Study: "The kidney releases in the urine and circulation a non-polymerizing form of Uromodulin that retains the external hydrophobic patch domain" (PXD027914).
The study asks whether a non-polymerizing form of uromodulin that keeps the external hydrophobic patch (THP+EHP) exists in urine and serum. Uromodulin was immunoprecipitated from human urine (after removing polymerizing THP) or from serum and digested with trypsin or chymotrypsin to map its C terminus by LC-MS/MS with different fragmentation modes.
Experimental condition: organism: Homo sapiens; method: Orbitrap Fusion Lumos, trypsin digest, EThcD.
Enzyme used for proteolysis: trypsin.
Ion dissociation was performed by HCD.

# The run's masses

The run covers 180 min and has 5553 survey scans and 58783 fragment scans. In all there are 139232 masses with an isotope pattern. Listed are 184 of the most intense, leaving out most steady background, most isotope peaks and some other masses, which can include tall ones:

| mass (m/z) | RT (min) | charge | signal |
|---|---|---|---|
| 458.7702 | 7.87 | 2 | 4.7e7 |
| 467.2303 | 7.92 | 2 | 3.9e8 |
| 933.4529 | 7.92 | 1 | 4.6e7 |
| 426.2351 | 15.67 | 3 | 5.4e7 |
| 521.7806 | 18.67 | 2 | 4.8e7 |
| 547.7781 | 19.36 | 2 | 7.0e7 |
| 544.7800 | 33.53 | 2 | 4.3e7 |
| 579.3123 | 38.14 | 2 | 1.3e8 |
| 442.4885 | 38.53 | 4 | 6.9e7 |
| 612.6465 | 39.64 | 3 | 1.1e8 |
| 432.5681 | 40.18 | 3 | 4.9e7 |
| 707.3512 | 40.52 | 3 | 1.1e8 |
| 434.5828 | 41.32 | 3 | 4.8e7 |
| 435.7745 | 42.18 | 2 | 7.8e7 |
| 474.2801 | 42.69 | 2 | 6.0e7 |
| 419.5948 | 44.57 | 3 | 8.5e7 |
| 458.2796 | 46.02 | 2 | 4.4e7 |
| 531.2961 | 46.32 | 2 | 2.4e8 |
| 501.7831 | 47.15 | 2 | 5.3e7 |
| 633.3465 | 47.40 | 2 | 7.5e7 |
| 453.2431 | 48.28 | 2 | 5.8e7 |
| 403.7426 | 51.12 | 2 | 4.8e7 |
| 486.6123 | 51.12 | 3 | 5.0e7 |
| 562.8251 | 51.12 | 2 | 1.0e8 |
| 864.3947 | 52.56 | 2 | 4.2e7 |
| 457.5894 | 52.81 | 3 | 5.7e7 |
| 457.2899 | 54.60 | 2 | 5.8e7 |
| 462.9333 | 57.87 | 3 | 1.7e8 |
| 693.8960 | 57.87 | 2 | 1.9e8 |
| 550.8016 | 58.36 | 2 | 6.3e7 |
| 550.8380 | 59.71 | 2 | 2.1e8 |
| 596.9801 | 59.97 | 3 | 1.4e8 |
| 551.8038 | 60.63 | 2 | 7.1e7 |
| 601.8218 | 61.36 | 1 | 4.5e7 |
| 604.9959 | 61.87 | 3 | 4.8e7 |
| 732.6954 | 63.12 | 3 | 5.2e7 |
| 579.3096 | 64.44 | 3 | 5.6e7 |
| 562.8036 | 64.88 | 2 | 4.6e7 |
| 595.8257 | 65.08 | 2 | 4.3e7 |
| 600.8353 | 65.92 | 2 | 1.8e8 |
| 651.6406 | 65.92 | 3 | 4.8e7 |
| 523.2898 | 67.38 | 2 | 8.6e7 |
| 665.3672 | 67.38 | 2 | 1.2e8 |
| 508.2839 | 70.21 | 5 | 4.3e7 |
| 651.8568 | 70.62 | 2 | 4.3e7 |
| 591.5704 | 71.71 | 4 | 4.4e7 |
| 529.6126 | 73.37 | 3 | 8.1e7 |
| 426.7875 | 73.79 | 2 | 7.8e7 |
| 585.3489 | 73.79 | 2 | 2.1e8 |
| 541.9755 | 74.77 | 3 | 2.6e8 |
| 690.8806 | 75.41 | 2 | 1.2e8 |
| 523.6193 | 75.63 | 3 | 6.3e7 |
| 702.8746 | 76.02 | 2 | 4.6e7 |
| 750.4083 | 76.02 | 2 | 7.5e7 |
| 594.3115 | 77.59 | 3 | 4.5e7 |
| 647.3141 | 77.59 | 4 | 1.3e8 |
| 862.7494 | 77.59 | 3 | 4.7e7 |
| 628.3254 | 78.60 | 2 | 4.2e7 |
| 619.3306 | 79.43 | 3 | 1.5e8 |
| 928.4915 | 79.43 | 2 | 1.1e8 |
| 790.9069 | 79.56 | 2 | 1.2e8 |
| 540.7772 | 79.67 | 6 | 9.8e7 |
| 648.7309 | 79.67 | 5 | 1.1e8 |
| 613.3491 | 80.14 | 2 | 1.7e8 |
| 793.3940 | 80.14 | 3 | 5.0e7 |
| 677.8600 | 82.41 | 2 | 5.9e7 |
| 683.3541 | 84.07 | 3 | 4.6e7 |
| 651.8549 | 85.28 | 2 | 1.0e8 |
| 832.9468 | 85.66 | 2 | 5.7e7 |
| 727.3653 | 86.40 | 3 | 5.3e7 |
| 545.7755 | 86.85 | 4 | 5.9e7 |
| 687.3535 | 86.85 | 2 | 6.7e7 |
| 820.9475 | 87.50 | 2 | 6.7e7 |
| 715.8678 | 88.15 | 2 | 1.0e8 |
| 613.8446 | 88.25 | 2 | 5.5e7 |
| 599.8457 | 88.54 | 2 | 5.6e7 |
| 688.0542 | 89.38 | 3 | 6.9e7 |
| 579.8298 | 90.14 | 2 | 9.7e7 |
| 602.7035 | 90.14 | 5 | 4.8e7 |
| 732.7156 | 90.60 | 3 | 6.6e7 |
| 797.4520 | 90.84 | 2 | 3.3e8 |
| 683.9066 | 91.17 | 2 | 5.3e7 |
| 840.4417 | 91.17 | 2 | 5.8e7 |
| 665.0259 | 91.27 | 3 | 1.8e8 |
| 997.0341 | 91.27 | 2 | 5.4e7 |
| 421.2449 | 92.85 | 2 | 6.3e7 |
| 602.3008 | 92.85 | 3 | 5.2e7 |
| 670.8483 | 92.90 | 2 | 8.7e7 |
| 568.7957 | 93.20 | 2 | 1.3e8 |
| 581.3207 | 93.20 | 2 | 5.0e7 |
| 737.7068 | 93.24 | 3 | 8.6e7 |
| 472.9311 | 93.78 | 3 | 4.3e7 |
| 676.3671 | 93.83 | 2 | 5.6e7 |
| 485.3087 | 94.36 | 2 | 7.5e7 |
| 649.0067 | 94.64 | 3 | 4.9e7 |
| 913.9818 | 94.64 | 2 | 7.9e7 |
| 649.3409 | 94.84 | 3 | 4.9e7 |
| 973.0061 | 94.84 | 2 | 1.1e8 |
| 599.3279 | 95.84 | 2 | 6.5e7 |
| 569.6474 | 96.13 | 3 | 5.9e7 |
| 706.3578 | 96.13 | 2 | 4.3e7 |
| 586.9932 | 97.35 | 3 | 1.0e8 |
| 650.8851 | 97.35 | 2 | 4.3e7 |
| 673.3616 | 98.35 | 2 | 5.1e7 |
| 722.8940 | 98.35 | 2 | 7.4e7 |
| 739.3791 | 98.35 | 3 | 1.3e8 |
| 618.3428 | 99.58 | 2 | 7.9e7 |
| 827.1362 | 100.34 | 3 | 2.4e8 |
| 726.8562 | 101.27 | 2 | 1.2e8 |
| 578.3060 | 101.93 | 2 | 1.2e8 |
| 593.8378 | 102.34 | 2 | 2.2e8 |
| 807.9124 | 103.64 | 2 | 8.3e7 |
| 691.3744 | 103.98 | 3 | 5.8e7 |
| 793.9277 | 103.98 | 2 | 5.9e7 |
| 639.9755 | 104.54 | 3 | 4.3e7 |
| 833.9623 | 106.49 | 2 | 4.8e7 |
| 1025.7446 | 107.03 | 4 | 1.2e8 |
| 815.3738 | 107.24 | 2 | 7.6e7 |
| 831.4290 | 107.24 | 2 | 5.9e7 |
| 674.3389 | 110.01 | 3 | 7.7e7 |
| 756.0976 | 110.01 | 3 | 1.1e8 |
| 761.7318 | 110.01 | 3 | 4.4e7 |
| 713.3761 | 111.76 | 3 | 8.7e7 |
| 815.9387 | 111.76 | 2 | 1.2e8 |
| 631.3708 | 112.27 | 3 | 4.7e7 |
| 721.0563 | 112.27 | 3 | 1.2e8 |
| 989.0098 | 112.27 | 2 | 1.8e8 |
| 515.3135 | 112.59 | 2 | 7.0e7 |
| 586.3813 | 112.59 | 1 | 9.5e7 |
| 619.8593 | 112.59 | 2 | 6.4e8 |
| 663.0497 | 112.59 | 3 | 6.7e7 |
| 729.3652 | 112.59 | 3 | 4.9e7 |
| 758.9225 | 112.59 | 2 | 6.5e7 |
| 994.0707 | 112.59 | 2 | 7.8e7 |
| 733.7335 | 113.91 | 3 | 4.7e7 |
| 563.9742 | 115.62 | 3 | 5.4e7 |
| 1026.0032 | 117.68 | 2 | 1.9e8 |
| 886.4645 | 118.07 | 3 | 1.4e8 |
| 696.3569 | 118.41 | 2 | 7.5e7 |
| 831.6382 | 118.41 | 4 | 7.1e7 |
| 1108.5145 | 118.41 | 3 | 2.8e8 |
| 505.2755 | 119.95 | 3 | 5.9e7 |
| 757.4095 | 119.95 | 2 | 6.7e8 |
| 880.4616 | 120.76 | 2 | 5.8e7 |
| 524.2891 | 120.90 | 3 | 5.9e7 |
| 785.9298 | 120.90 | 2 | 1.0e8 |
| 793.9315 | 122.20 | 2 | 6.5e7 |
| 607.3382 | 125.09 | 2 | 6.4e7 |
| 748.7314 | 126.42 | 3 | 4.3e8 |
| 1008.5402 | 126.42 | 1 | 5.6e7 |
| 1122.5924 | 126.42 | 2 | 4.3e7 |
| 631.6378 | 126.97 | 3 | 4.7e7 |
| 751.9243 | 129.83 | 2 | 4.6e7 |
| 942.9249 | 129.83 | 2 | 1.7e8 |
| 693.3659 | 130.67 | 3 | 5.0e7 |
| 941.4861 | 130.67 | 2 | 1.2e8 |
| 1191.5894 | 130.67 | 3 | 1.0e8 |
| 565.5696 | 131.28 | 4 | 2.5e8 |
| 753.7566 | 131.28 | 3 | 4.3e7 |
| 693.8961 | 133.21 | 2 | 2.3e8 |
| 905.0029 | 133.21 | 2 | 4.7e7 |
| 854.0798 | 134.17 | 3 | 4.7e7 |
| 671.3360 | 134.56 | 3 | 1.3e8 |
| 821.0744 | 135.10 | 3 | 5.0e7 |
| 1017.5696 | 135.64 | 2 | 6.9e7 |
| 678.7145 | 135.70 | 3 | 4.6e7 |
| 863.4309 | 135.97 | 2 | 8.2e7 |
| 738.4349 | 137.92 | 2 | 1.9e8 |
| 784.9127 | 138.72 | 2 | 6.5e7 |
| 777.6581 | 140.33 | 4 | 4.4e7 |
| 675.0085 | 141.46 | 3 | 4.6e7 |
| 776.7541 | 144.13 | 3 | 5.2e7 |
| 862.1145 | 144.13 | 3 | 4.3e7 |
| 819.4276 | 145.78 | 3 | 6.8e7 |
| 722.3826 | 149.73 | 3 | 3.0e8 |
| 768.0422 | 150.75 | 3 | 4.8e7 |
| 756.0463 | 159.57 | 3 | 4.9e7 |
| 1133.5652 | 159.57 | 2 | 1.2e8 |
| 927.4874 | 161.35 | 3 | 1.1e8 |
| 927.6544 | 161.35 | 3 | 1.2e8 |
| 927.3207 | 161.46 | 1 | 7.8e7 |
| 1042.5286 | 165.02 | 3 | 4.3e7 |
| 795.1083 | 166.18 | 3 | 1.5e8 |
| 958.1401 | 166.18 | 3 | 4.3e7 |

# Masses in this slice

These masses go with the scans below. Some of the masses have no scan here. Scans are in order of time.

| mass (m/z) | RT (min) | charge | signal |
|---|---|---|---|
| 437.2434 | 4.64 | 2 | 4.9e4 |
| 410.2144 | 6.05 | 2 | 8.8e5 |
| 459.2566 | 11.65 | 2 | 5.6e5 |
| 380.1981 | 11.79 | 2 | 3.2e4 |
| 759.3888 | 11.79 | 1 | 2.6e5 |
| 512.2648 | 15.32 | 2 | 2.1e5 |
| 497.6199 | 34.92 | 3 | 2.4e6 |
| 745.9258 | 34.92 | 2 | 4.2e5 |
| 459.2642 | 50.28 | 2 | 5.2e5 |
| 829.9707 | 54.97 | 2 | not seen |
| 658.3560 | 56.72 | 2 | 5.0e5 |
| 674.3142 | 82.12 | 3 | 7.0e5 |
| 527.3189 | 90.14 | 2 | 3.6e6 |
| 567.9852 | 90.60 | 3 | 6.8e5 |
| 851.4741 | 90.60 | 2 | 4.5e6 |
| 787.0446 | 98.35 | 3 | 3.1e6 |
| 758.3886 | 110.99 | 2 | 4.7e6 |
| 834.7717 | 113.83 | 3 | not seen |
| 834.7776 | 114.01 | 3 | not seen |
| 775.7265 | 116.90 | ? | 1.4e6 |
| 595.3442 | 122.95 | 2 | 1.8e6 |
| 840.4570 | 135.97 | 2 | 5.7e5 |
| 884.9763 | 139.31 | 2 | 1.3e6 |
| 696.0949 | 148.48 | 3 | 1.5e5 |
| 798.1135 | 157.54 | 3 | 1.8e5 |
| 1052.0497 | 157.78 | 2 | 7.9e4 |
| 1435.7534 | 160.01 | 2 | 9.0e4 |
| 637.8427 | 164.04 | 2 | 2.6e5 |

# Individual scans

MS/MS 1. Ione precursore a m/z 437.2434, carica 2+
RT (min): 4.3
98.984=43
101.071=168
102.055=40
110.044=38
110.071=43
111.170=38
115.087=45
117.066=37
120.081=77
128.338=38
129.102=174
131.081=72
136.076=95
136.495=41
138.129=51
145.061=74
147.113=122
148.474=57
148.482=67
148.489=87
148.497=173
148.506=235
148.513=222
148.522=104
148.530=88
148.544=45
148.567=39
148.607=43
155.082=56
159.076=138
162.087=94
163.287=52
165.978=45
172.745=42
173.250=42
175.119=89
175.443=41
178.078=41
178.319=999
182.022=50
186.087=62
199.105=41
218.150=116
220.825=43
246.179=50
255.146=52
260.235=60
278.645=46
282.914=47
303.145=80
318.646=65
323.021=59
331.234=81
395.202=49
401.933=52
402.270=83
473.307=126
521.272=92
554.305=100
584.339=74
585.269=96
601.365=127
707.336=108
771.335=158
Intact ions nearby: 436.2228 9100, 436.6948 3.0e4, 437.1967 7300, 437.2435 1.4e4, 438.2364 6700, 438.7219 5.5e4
Ion assignments:
129.102,y_1-H2O
101.071,imm. Q
601.365,y_6
473.307,y_5
147.113,y_1
218.150,y_2
402.270,y_4
331.234,y_3
145.061,b_2
584.339,y_6-NH3
117.066,a_2
Plausible peptides:
#1 SGQQAALAK	strong

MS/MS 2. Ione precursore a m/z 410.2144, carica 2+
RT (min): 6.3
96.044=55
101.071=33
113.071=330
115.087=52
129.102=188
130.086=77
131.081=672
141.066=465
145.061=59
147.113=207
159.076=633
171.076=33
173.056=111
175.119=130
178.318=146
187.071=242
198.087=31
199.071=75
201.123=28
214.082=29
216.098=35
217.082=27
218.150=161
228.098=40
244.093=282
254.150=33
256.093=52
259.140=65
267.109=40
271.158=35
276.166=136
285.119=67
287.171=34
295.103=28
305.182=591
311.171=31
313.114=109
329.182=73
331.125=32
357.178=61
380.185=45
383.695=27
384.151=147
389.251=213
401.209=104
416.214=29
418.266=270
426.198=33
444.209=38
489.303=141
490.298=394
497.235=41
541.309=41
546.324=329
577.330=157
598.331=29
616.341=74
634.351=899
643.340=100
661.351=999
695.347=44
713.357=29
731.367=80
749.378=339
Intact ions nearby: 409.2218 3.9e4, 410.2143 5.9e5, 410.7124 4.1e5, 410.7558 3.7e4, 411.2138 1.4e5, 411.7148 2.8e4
Ion assignments:
305.182,y_3
418.266,y_4
147.113,y_1
129.102,y_1-H2O
384.151,b_4-H2O
489.303,y_5
313.114,b_3-H2O
401.209,p-H2O²⁺
130.086,y_1-NH3
199.071,b_2-NH3
497.235,b_5-H2O
216.098,b_2
287.171,y_3-H2O
101.071,imm. Q
331.125,b_3
198.087,b_2-H2O
201.123,y_4-NH3²⁺
Plausible peptides:
#1 SQDALTGK	moderate

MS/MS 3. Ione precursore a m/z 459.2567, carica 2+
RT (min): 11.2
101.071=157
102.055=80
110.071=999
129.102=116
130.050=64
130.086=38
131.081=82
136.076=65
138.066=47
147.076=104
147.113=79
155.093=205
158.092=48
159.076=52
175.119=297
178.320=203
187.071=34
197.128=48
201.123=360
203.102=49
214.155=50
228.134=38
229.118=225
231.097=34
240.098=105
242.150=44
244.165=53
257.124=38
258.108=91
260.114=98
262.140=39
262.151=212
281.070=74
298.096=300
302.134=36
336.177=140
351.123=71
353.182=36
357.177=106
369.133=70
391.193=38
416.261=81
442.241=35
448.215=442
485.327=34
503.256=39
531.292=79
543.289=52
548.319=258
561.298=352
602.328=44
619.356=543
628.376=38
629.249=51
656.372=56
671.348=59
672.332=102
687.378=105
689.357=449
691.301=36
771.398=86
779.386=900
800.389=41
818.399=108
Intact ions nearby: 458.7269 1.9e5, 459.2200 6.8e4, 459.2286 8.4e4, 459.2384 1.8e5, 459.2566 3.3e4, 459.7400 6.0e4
Ion assignments: none
Plausible peptides: none found
Seems to contain ions of: HC[Carbamidomethyl]APYLR/2 at m/z 458.73, with y_1 175.119, b_2 298.096, b_3 369.133, y_4 548.319, y_5 619.356, b_5 629.249, y_6 779.386

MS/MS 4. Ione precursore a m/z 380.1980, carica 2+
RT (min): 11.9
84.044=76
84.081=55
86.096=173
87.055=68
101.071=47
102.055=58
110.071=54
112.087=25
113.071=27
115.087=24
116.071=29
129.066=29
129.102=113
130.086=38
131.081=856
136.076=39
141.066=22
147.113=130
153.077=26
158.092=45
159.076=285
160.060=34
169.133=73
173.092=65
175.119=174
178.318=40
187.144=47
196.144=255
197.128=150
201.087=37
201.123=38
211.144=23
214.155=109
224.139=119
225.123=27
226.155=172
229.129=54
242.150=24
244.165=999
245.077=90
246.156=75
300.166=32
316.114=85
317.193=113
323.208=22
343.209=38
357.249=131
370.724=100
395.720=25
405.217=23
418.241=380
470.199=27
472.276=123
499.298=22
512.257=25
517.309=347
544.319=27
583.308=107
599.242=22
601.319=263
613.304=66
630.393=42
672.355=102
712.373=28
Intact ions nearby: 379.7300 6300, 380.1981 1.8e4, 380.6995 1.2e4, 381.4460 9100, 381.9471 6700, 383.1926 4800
Ion assignments:
244.165,y_2
131.081,a_2
159.076,b_2
601.319,y_5
86.096,imm. L/I
226.155,y_2-H2O
357.249,y_3
147.113,y_1
472.276,y_4
129.102,y_1-H2O
583.308,y_5-H2O
672.355,y_6
245.077,internal ED
316.114,internal AED
84.044,imm. E-H2O
173.092,internal AE-CO
102.055,imm. E
84.081,imm. K-NH3
130.086,y_1-NH3
201.087,internal AE
211.144,internal LP
141.066,b_2-H2O
Plausible peptides:
#1 SAEDLPK	very strong

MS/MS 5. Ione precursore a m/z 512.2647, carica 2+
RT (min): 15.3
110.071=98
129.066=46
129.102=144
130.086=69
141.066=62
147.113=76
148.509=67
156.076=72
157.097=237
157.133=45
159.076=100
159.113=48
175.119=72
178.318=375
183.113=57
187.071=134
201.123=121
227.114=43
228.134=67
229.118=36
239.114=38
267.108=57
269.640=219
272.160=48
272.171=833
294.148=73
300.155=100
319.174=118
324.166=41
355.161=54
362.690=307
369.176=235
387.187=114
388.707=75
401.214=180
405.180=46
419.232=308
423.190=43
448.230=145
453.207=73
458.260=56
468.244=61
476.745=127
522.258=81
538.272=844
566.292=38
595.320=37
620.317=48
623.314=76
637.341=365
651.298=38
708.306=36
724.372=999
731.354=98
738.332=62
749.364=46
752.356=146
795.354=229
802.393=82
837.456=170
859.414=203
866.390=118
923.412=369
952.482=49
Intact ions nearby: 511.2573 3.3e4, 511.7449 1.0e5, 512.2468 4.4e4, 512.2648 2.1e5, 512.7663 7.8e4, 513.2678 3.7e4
Ion assignments:
724.372,y_6
538.272,y_4
272.171,y_2
637.341,y_5
419.232,y_7²⁺
362.690,y_6²⁺
369.176,b_4-H2O
269.640,y_4²⁺
401.214,y_3
837.456,y_7
752.356,b_7
187.071,b_2
476.745,y_8²⁺
201.123,internal IS
319.174,y_5²⁺
387.187,b_4
300.155,b_3
159.076,a_2
110.071,imm. H
623.314,b_6
453.207,internal SVHE
175.119,y_1
468.244,b_5-H2O
183.113,internal IS-H2O
267.108,internal HE
952.482,y_8
272.160,a_3
620.317,y_5-NH3
324.166,internal SVH
239.114,internal HE-CO
595.320,a_6
229.118,internal DI
Plausible peptides:
#1 ADISVHEPR	very strong
Likely also present: VGAGSEVEM[Oxidation]K/2 at m/z 511.75, with y_1 147.113, b_2 157.097, b_3 228.134, y_2 294.148, y_3 423.190, y_4 522.258, y_5 651.298, y_6 738.332, y_7 795.354, y_8 866.390, y_9 923.412

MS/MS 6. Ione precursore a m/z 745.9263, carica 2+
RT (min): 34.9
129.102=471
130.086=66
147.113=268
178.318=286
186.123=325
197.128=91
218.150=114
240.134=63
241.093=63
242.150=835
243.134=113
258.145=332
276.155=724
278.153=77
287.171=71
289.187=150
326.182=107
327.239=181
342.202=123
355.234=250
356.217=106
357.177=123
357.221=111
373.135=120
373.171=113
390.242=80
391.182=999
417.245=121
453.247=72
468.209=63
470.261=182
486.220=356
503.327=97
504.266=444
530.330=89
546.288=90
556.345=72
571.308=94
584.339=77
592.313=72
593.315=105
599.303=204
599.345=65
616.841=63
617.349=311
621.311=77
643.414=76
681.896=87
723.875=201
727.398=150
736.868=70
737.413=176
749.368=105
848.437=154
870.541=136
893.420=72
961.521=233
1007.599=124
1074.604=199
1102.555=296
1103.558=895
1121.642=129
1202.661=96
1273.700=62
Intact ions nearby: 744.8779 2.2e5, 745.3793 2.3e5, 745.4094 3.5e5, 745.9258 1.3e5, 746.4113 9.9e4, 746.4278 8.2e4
Ion assignments:
242.150,b_3
129.102,y_1-H2O
147.113,y_1
355.234,internal LIQ
961.521,b_9
1074.604,b_10
737.413,p-NH3²⁺
848.437,b_8
289.187,y_3
870.541,y_8
1121.642,y_10
1007.599,y_9
417.245,y_4
218.150,y_2
749.368,b_7
593.315,a_6
1202.661,b_11
530.330,y_5
681.896,y_12²⁺
621.311,b_6
643.414,y_6
130.086,y_1-NH3
616.841,y_11-NH3²⁺
1273.700,b_12
Plausible peptides:
#1 GALQNHQVLIQAAK	very strong

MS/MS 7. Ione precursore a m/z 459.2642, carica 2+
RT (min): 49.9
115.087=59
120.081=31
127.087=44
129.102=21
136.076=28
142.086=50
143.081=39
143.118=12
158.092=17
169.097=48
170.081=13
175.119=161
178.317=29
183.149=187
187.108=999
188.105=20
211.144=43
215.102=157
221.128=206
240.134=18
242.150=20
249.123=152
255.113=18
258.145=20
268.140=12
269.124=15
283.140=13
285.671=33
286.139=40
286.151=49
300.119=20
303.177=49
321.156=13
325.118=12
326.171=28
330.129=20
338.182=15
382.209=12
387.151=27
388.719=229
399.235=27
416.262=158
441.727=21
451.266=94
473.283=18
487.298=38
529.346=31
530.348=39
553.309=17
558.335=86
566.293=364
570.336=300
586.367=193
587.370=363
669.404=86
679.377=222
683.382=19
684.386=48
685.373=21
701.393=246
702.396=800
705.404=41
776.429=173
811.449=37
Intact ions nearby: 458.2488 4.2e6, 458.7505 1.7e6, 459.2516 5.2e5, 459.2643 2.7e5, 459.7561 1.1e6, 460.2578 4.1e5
Ion assignments:
570.336,y_5
221.128,a_2
175.119,y_1
249.123,b_2
669.404,y_6
285.671,y_5²⁺
120.081,imm. F
473.283,y_4
553.309,y_5-NH3
158.092,y_1-NH3
Plausible peptides:
#1 TFVPNALR	strong
Likely also present: DVDGILQR/2 at m/z 458.25, with b_2 215.102, y_2 303.177, b_3 330.129, b_4 387.151, y_3 416.262, y_4 529.346, y_5 586.367, y_6 701.393

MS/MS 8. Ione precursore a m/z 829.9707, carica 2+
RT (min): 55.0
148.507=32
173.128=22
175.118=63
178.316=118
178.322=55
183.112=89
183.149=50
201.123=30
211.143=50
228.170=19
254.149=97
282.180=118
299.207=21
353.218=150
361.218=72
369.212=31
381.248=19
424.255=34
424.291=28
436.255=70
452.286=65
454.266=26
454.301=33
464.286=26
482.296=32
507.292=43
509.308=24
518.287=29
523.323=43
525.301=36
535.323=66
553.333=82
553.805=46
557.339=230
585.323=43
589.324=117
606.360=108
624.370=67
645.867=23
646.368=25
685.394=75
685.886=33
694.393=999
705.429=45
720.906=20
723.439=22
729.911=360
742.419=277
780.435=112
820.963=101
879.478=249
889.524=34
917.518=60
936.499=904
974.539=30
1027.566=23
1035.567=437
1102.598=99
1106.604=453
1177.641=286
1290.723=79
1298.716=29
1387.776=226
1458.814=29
Ion assignments:
694.393,y_14²⁺
936.499,y_9
1106.604,y_11
1035.567,y_10
729.911,y_15²⁺
1177.641,y_12
742.419,y_7
879.478,y_8
557.339,y_5
1387.776,y_14
353.218,internal APLA
282.180,internal APL
589.324,y_12²⁺
780.435,y_16²⁺
606.360,b_7-H2O
820.963,p-H2O²⁺
1102.598,b_12
254.149,b_3-H2O
183.112,b_2-H2O
553.333,b_6
1290.723,y_13
685.394,y_6
361.218,y_3
624.370,b_7
535.323,b_6-H2O
452.286,internal PLAAV
175.118,y_1
917.518,b_10
183.149,internal PL-CO
211.143,internal PL
553.805,y_11²⁺
705.429,b_8-H2O
889.524,a_10
454.301,a_5
482.296,b_5
369.212,b_4
974.539,b_11
201.123,b_2
1458.814,y_15
1298.716,b_14
518.287,y_10²⁺
464.286,b_5-H2O
646.368,y_13²⁺ M+1
509.308,internal PLAAVG
645.867,y_13²⁺
723.439,b_8
173.128,a_2
720.906,y_15-H2O²⁺
Plausible peptides:
#1 VTAPLAAVGHGQPVSVR	very strong

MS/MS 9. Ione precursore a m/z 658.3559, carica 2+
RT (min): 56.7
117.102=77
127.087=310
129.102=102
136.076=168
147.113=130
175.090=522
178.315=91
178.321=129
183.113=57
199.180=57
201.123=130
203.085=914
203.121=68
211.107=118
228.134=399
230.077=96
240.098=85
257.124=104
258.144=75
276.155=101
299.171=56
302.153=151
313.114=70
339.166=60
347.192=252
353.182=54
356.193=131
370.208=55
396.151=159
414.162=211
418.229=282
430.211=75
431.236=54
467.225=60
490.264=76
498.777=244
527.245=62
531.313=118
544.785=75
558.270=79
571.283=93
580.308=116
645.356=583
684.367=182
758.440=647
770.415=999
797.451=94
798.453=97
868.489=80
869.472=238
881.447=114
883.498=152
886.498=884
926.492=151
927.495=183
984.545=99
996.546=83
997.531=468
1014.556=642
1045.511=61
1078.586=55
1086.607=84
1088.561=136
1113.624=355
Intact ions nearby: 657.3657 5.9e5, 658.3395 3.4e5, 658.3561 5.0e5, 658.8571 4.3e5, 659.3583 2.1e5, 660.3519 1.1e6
Ion assignments:
203.085,b_2
886.498,y_8
758.440,y_7
1014.556,y_9
645.356,y_6
175.090,a_2
997.531,y_9-NH3
228.134,internal VQ
1113.624,y_10
418.229,y_4
347.192,y_3
498.777,y_9-H2O²⁺
869.472,y_8-NH3
302.153,b_3
356.193,internal VQQ
147.113,y_1
531.313,y_5
881.447,b_8-NH3
257.124,internal QQ
129.102,y_1-H2O
276.155,y_2
996.546,y_9-H2O
868.489,y_8-H2O
558.270,b_5
430.211,b_4
258.144,y_2-H2O
299.171,internal NLA
370.208,internal QQI
Plausible peptides:
#1 AMVQQINLAAEK	very strong

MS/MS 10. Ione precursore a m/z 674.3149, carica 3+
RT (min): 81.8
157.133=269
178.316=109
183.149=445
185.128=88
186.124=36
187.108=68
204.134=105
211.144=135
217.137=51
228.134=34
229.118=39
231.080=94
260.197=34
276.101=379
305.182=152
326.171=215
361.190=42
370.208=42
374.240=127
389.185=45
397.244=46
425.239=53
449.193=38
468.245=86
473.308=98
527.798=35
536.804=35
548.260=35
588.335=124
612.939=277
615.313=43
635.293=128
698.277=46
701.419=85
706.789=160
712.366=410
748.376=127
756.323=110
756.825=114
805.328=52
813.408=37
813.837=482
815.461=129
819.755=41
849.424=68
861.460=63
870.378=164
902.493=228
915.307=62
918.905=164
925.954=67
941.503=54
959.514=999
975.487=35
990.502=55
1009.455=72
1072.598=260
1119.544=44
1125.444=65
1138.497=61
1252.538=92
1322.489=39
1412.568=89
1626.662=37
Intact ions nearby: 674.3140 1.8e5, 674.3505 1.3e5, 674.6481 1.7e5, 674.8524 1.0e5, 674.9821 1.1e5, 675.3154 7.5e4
Ion assignments:
813.837,y_13²⁺
712.366,y_6
612.939,y_15³⁺
157.133,a_2
326.171,internal PID
918.905,y_15²⁺
870.378,y_14²⁺
706.789,y_11²⁺
305.182,y_3
756.825,y_12²⁺ M+1
756.323,y_12²⁺
204.134,y_2
1252.538,y_10
1412.568,y_11
185.128,b_2
468.245,y_4
1009.455,y_8
849.424,y_7
187.108,y_2-NH3
1138.497,y_9
425.239,internal PIDV
805.328,y_13-NH3²⁺
698.277,y_11-NH3²⁺
615.313,y_5
1626.662,y_13
186.124,y_2-H2O
Plausible peptides:
#1 ALPIDVC[Carbamidomethyl]NEC[Carbamidomethyl]HPFYTGK	very strong
Likely also present: SGMLGSNLDVNLK/2 at m/z 674.35, with y_2 260.197, b_3 276.101, y_3 374.240, b_4 389.185, y_4 473.308, y_5 588.335, y_6 701.419, y_7 815.461, y_8 902.493, y_9 959.514, y_10 1072.598

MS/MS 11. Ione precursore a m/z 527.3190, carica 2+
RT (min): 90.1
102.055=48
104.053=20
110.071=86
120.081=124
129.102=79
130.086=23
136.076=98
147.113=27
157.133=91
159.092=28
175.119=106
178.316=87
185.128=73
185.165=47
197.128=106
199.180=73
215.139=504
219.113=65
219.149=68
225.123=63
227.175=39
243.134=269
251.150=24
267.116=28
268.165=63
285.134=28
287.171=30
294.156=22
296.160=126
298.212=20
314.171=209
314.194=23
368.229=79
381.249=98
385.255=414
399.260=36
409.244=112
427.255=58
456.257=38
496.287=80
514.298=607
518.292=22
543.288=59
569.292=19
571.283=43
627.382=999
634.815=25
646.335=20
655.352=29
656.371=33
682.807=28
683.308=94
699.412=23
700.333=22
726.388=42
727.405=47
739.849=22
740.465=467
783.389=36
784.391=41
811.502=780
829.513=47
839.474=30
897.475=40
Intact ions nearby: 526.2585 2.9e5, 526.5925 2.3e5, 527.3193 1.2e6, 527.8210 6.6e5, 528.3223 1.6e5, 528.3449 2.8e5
Ion assignments:
627.382,y_5
811.502,y_7
514.298,y_4
215.139,a_2
740.465,y_6
385.255,y_3
243.134,b_2
314.171,b_3
296.160,b_3-H2O
409.244,b_4-H2O
175.119,y_1
157.133,internal LA-CO
496.287,y_4-H2O
368.229,y_3-NH3
185.128,internal LA
199.180,internal IL-CO
225.123,b_2-H2O
427.255,b_4
102.055,a_1
227.175,internal IL
399.260,a_4
314.194,y_5²⁺
298.212,internal LAI
Plausible peptides:
#1 ELAILEPLR	moderate
#2 ELALIEPLR	very weak

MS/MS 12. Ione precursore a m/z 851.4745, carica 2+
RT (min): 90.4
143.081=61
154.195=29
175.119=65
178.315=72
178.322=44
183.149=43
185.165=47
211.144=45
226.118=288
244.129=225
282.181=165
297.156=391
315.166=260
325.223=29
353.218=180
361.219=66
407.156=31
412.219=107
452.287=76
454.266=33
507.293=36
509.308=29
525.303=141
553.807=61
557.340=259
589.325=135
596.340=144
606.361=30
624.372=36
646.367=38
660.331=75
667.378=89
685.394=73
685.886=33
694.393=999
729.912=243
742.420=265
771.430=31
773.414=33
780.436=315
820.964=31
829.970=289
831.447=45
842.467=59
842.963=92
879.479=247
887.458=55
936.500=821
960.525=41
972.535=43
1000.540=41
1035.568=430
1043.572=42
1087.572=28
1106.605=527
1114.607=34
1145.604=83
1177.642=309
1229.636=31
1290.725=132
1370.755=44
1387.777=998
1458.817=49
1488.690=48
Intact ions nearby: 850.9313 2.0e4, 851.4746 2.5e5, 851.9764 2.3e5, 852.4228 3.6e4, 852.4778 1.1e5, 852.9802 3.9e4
Relative to scan 8, this peptide measures about 43.01 Da heavier. The peaks in common include scan 8's y_12, y_12²⁺, y_13, y_14, y_14²⁺, y_15, y_15²⁺ and y_16²⁺. Shifted by that mass: scan 8's b_2 to 244.129, b_4 to 412.219, b_5 to 525.303, b_6 to 596.340, b_7 to 667.378.
Ion assignments:
694.393,y_14²⁺
1387.777,y_14
936.500,y_9
1106.605,y_11
1035.568,y_10
297.156,b_3-H2O
780.436,y_16²⁺
1177.642,y_12
226.118,b_2-H2O
742.420,y_7
315.166,b_3
557.340,y_5
879.479,y_8
729.912,y_15²⁺
244.129,b_2
353.218,internal APLA
282.181,internal APL
596.340,b_6
525.303,b_5
589.325,y_12²⁺
1290.725,y_13
412.219,b_4
842.963,p-NH3²⁺
667.378,b_7
1145.604,b_12
452.287,internal PLAAV
685.394,y_6
361.219,y_3
175.119,y_1
553.807,y_11²⁺
143.081,b_1
842.467,p-H2O²⁺
1458.817,y_15
211.144,internal PL
1370.755,y_14-NH3
183.149,internal PL-CO
960.525,b_10
507.293,b_5-H2O
685.886,y_14-NH3²⁺
771.430,y_16-H2O²⁺
509.308,internal PLAAVG
Plausible peptides:
#1 [Carbamyl]-VTAPLAAVGHGQPVSVR	strong

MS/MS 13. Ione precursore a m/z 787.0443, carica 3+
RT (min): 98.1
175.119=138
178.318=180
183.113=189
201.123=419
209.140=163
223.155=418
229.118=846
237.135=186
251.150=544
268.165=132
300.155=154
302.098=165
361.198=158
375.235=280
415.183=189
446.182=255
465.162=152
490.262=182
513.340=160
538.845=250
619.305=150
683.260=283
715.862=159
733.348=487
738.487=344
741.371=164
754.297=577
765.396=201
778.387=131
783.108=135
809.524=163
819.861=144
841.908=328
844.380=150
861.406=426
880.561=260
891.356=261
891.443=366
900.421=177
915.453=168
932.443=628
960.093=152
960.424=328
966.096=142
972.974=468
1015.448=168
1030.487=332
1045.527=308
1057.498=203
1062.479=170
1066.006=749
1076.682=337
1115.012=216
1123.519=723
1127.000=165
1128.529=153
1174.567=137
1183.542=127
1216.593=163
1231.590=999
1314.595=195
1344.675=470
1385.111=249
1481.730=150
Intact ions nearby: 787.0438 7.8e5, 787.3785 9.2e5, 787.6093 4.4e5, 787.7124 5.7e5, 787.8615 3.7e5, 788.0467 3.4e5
Ion assignments:
1231.590,y_11
229.118,b_2
1066.006,y_19²⁺
1123.519,y_20²⁺
932.443,y_8
251.150,internal HL
733.348,y_6
1344.675,y_12
972.974,y_17²⁺
861.406,y_7
201.123,a_2
223.155,internal HL-CO
891.443,y_16²⁺
1030.487,y_18²⁺
841.908,y_15²⁺
1045.527,y_9
375.235,y_3
1115.012,y_20-NH3²⁺
1057.498,y_19-NH3²⁺
1314.595,b_12
415.183,b_4
490.262,y_4
1015.448,b_9
302.098,internal DAD
741.371,y_13²⁺
300.155,b_3
1128.529,b_10
465.162,internal DADY
1481.730,y_13
619.305,y_5
844.380,y_7-NH3
175.119,y_1
1174.567,y_10
Plausible peptides:
#1 IDADYVNSHLGELAQNEDLSR	very strong
Likely also present: HVIKAEEDELDDEDPFADLRDTSAAAPVAAPKPVAVK/5 at m/z 786.80, with b_2 237.135, y_5 513.340, y_7 738.487, y_8 809.524, y_9 880.561, y_11 1076.682

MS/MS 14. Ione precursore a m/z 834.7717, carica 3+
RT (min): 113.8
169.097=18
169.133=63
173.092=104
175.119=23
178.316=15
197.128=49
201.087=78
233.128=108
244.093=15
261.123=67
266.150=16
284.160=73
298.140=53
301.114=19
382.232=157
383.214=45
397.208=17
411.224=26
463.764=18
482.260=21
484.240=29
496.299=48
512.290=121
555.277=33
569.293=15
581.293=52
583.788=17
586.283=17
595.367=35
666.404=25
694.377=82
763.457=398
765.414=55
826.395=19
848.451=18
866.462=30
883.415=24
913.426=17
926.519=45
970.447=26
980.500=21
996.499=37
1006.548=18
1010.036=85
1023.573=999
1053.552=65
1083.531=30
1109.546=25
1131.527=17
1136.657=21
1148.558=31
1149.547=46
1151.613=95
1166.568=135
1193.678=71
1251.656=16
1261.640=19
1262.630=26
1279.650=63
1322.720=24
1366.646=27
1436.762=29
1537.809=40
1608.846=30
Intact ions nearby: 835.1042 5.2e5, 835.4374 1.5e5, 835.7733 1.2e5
Ion assignments:
1023.573,y_9
763.457,y_7
382.232,y_7²⁺
512.290,y_9²⁺
233.128,internal PY-CO
173.092,a_2
1151.613,y_22²⁺
1010.036,y_19²⁺
201.087,b_2
284.160,internal PVS
1193.678,y_11
261.123,internal PY
1053.552,y_20²⁺
169.133,internal PV-CO
298.140,b_3
581.293,b_6
197.128,internal PV
496.299,y_4
383.214,y_3
926.519,y_8
1537.809,y_14
595.367,y_5
1608.846,y_15
484.240,b_5
1436.762,y_13
1366.646,b_14
411.224,internal PAEL
666.404,y_6
1322.720,y_12
175.119,y_1
482.260,internal PAELA
1136.657,y_10
301.114,internal NEG
169.097,internal PA
463.764,y_8²⁺
1006.548,y_9-NH3
397.208,b_4
1251.656,p²⁺
266.150,internal PVS-H2O
244.093,internal NE
Plausible peptides:
#1 AEPVSPAELATNEGIPYPAVIAHR	very strong

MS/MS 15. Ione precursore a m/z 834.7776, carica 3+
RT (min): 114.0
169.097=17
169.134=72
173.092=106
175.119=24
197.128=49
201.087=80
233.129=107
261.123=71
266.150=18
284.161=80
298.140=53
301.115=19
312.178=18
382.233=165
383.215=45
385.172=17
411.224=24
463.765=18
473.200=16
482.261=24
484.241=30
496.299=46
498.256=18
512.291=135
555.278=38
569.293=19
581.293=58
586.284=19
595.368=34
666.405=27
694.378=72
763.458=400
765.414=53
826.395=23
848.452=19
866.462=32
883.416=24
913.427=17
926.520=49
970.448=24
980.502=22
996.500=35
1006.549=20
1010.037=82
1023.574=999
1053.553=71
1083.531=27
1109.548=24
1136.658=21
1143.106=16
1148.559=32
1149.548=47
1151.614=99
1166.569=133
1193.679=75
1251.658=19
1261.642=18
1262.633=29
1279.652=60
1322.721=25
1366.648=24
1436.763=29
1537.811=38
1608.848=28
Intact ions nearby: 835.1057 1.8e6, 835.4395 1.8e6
Same precursor as scan 14 and at about the same time. The peaks in common include that scan's y_11, y_12, y_13, y_14, y_15, y_19²⁺, y_20²⁺ and y_22²⁺.
Ion assignments:
1023.574,y_9
763.458,y_7
382.233,y_7²⁺
512.291,y_9²⁺
233.129,internal PY-CO
173.092,a_2
1151.614,y_22²⁺
1010.037,y_19²⁺
201.087,b_2
284.161,internal PVS
1193.679,y_11
169.134,internal PV-CO
261.123,internal PY
1053.553,y_20²⁺
581.293,b_6
298.140,b_3
926.520,y_8
197.128,internal PV
496.299,y_4
383.215,y_3
1537.811,y_14
595.368,y_5
484.241,b_5
1436.763,y_13
1608.848,y_15
666.405,y_6
1322.721,y_12
482.261,internal PAELA
175.119,y_1
1366.648,b_14
411.224,internal PAEL
1136.658,y_10
1006.549,y_9-NH3
1251.658,p²⁺
301.115,internal NEG
266.150,internal PVS-H2O
312.178,y_2
463.765,y_8²⁺
385.172,internal SPAE
169.097,internal PA
1143.106,y_22-NH3²⁺
Plausible peptides:
#1 AEPVSPAELATNEGIPYPAVIAHR	strong

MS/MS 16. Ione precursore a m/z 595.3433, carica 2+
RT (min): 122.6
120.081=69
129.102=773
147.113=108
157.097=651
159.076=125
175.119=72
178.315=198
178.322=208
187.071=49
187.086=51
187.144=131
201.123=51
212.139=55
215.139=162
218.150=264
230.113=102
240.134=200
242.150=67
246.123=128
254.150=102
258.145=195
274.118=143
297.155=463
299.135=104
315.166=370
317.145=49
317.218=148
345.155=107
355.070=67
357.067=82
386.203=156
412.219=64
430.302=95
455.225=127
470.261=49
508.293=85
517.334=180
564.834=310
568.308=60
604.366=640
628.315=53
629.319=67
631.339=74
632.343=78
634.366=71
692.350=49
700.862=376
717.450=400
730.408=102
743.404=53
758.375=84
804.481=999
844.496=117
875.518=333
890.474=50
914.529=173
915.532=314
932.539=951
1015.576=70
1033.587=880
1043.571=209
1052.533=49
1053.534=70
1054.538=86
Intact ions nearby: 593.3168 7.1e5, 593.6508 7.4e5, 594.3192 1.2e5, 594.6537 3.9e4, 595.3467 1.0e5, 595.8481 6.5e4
Ion assignments:
804.481,y_8
932.539,y_10
1033.587,y_11
129.102,a_1
157.097,b_1
604.366,y_6
297.155,b_3-H2O
717.450,y_7
315.166,b_3
875.518,y_9
218.150,y_2
1043.571,b_11
240.134,b_2-H2O
258.145,b_2
517.334,y_5
914.529,y_10-H2O
386.203,b_4
317.218,y_3
455.225,b_5-H2O
159.076,internal TG
147.113,y_1
230.113,internal TGA
430.302,y_4
508.293,y_11-H2O²⁺
1015.576,y_11-H2O
568.308,b_6-H2O
201.123,y_2-NH3
317.145,internal TGAS
Plausible peptides:
#1 [Carbamyl]-LTGASLSSLVAK	strong

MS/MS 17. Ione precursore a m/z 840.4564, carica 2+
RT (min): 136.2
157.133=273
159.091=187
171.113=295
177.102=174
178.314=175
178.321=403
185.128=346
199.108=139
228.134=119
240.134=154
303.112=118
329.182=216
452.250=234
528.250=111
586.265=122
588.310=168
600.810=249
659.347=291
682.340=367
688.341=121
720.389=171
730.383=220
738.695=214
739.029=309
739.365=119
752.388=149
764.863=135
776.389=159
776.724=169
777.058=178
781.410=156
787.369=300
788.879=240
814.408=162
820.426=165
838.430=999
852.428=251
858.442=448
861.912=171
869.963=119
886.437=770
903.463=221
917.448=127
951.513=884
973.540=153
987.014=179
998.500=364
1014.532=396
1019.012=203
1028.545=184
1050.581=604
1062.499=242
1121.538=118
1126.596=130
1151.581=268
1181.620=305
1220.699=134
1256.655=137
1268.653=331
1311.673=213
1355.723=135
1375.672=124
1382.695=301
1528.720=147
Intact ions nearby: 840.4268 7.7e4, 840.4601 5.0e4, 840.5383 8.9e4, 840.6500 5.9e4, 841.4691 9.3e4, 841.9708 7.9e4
Ion assignments: none
Plausible peptides: no confident match

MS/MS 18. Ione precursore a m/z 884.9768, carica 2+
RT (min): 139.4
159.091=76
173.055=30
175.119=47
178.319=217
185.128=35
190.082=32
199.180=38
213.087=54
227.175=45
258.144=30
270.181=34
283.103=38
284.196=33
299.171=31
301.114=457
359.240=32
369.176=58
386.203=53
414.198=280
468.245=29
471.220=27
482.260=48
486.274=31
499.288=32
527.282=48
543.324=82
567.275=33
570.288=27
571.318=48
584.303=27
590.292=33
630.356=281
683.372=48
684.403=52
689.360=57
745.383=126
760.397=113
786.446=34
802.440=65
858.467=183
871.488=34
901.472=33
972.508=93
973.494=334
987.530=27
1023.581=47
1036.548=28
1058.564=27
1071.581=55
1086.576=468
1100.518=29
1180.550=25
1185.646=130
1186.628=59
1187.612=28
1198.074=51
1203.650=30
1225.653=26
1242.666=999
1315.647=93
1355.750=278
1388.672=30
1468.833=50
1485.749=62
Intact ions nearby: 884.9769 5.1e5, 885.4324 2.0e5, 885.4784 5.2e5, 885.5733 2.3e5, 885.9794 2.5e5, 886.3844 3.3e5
Ion assignments:
1242.666,y_12
1086.576,y_10
301.114,b_3
973.494,y_9
630.356,y_6
414.198,b_4
1355.750,y_13
858.467,y_8
1185.646,y_11
745.383,y_7
543.324,y_5
386.203,a_4
1468.833,y_14
683.372,b_7
527.282,b_5
175.119,y_1
227.175,internal LI
199.180,internal LI-CO
283.103,b_3-H2O
185.128,internal LA
270.181,internal IGV
284.196,internal LIG
567.275,b_6-NH3
359.240,y_3
499.288,a_5
299.171,internal GQL
173.055,b_2
584.303,b_6
Plausible peptides:
#1 DGQLIGVLDLDSPSLAR	very strong

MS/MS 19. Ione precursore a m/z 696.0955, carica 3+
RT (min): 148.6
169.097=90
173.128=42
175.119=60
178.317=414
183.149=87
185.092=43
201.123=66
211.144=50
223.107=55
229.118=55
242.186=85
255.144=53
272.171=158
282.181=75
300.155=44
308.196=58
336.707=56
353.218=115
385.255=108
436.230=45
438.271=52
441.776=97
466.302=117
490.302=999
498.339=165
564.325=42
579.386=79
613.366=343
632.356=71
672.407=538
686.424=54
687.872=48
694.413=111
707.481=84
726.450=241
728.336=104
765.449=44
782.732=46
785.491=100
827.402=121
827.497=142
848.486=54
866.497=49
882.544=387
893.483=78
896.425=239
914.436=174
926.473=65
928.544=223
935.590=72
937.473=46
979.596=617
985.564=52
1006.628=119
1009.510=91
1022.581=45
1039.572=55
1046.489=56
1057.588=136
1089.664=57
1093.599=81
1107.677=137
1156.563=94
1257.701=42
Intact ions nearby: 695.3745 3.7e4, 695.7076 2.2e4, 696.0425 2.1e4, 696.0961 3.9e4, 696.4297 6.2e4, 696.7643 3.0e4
Ion assignments:
490.302,y_9²⁺
979.596,y_9
672.407,y_6
882.544,y_8
1107.677,b_11
1006.628,b_10
466.302,internal PALAL
353.218,internal PALA
785.491,y_7
441.776,y_8²⁺
169.097,internal PA
183.149,internal PL-CO
242.186,b_2
707.481,b_7
579.386,internal PALALL
282.181,internal PAL
935.590,b_9
201.123,internal LD-CO
308.196,internal PPL
1089.664,b_11-H2O
336.707,y_6²⁺
229.118,internal LD
211.144,internal PL
300.155,internal LDA
Plausible peptides:
#1 LKPALALLDATPPLPPALFK	very weak
#2 LKPALAILDATPPLPPALFK	very weak
#3 LKPAIALLDATPPLPPALFK	very weak
Likely also present: NLHTFDVSLETTLDLLPR/3 at m/z 695.37, with y_1 175.119, y_2 272.171, y_3 385.255, y_4 498.339, y_5 613.366, y_6 726.450, b_6 728.336, b_7 827.402, y_7 827.497, b_8 914.436, y_8 928.544, y_9 1057.588, b_10 1156.563, y_11 1257.701

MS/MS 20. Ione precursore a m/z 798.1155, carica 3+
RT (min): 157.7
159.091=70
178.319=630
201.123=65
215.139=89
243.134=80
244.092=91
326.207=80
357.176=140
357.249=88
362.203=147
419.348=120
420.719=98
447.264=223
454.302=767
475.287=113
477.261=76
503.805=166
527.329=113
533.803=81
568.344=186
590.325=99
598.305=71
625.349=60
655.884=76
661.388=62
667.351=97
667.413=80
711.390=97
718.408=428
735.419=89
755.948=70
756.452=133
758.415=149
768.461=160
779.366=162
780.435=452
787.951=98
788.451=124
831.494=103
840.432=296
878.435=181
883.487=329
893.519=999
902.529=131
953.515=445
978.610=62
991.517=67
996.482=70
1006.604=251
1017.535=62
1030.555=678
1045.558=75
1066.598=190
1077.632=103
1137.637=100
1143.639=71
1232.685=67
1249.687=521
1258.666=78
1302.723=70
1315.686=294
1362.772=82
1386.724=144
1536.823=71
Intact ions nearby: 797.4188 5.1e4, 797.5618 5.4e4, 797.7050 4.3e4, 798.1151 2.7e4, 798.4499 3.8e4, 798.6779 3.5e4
Ion assignments:
893.519,b_8
454.302,y_4
1030.555,y_9
1249.687,b_12
780.435,b_7
883.487,y_8
1315.686,y_12
1006.604,b_9
447.264,b_8²⁺
568.344,y_5
503.805,b_9²⁺
768.461,y_7
1386.724,y_13
357.176,internal IAGD
1077.632,b_10
667.351,b_6
244.092,internal AGD
357.249,y_3
1362.772,b_13
667.413,y_6
1258.666,y_11
1143.639,y_10
201.123,internal TV
978.610,a_9
625.349,b_12²⁺
Plausible peptides:
#1 AQRPDVLLIAGDIFDTVNPPLK	very strong

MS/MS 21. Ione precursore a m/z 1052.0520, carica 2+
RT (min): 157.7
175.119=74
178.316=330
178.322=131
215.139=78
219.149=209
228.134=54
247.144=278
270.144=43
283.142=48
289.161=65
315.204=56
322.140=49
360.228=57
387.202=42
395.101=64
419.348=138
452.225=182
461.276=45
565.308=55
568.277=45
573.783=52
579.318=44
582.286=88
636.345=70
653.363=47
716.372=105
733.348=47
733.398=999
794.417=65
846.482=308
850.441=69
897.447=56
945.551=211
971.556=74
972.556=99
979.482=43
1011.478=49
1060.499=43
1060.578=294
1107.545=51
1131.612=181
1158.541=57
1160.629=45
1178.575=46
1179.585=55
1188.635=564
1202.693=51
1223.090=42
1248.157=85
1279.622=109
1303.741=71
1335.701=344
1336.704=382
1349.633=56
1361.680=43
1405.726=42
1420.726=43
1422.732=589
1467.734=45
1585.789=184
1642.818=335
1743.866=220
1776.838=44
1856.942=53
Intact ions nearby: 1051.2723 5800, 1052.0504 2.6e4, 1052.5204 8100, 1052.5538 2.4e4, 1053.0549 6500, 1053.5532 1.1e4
Ion assignments:
733.398,y_6
1422.732,y_13
1188.635,y_11
1336.704,y_12 M+1
1335.701,y_12
1642.818,y_15
846.482,y_7
1060.578,y_9
247.144,b_2
1743.866,y_16
945.551,y_8
219.149,a_2
1585.789,y_14
452.225,y_3
1131.612,y_10
716.372,y_6-NH3
215.139,internal LT
175.119,y_1
636.345,y_5
289.161,y_2
1158.541,b_11
360.228,b_3
897.447,b_8-H2O
565.308,y_4
1856.942,y_17
322.140,internal TGY
461.276,b_4
Plausible peptides:
#1 FVLTGYSFGADVLPAIYNR	very strong

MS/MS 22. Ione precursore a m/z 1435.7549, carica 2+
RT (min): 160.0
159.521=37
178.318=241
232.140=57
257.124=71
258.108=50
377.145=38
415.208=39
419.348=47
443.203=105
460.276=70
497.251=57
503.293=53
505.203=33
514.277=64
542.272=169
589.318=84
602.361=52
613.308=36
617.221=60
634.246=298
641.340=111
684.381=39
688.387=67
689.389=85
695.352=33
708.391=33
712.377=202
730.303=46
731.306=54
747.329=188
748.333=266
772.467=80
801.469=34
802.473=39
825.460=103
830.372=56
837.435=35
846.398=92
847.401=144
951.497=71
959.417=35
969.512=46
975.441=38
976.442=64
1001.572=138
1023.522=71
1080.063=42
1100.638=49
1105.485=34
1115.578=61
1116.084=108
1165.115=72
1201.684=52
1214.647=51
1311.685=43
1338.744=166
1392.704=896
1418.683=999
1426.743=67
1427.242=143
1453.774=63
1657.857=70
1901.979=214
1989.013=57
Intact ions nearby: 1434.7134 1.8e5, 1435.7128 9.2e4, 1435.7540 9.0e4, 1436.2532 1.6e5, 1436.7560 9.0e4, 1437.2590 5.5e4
Ion assignments:
1901.979,y_18
712.377,b_7
542.272,b_5
1338.744,y_13
1427.242,p-NH3²⁺
1001.572,y_10
641.340,b_6
1116.084,y_22²⁺ M+1
443.203,b_4
825.460,b_8
772.467,y_8
1165.115,y_23²⁺
257.124,b_3
951.497,y_18²⁺
1023.522,y_20²⁺
1657.857,y_16
1426.743,p-H2O²⁺
514.277,a_5
1453.774,y_14
1115.578,y_22²⁺
1989.013,y_19
232.140,y_2
503.293,y_5
1201.684,y_12
602.361,y_6
1214.647,y_24²⁺
1100.638,y_11
969.512,b_10
1080.063,y_21²⁺
415.208,a_4
684.381,a_7
695.352,b_7-NH3
Plausible peptides:
#1 AGQWVVAIGSPFGFDHTVTQGIVSAIGR	very strong

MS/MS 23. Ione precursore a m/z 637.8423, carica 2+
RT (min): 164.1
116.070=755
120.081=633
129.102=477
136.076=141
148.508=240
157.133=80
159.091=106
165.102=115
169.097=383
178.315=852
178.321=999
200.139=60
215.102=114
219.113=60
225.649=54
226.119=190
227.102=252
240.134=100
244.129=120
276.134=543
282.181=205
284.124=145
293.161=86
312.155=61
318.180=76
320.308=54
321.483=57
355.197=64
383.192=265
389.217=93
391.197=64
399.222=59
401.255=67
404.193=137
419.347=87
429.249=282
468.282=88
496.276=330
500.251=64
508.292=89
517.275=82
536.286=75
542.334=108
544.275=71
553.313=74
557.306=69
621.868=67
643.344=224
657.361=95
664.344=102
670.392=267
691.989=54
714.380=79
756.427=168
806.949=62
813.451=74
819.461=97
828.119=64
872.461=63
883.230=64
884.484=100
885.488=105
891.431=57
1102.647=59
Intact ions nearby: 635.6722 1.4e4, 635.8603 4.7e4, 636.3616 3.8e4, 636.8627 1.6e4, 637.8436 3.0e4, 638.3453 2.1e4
Ion assignments:
116.070,y_1
120.081,imm. F
276.134,internal GAF
496.276,b_5
429.249,internal PAIF
383.192,b_4
227.102,y_2-NH3
643.344,b_6
282.181,internal PAI
226.119,y_2-H2O
756.427,b_7
284.124,internal DPA
404.193,internal GAFQ
244.129,y_2
215.102,b_2
542.334,internal PAIFI
885.488,b_9 M+1
884.484,b_9
389.217,internal FIGA
468.282,a_5
318.180,internal FIG
813.451,b_8
355.197,a_4
391.197,y_3
312.155,b_3
Plausible peptides:
#1 VDPAIFIGAFQP	very strong

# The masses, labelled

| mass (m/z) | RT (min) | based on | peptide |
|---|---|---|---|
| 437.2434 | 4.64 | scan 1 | SGQQAALAK |
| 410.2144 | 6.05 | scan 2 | SQDALTGK (uncertain) |
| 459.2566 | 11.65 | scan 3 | unknown |
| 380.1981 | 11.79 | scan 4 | SAEDLPK |
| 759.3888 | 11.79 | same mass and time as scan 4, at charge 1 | SAEDLPK |
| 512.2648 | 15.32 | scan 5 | ADISVHEPR |
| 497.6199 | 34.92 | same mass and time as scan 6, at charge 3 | GALQNHQVLIQAAK |
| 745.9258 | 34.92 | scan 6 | GALQNHQVLIQAAK |
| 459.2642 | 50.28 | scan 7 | TFVPNALR |
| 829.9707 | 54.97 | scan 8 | VTAPLAAVGHGQPVSVR |
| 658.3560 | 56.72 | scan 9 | AMVQQINLAAEK |
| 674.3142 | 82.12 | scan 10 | ALPIDVC[Carbamidomethyl]NEC[Carbamidomethyl]HPFYTGK |
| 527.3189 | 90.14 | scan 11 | ELAILEPLR (I or L uncertain) |
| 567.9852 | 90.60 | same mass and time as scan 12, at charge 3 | [Carbamyl]-VTAPLAAVGHGQPVSVR |
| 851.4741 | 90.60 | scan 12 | [Carbamyl]-VTAPLAAVGHGQPVSVR |
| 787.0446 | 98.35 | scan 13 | IDADYVNSHLGELAQNEDLSR |
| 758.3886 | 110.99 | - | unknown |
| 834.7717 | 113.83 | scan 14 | AEPVSPAELATNEGIPYPAVIAHR |
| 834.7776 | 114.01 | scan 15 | AEPVSPAELATNEGIPYPAVIAHR |
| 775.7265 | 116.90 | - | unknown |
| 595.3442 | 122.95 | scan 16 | [Carbamyl]-LTGASLSSLVAK |
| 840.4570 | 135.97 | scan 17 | unknown |
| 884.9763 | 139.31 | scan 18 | DGQLIGVLDLDSPSLAR |
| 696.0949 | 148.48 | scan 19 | LKPALALLDATPPLPPALFK (I or L uncertain) |
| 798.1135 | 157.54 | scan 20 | AQRPDVLLIAGDIFDTVNPPLK |
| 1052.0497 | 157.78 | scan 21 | FVLTGYSFGADVLPAIYNR |
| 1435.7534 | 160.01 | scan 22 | AGQWVVAIGSPFGFDHTVTQGIVSAIGR |
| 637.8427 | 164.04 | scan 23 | VDPAIFIGAFQP |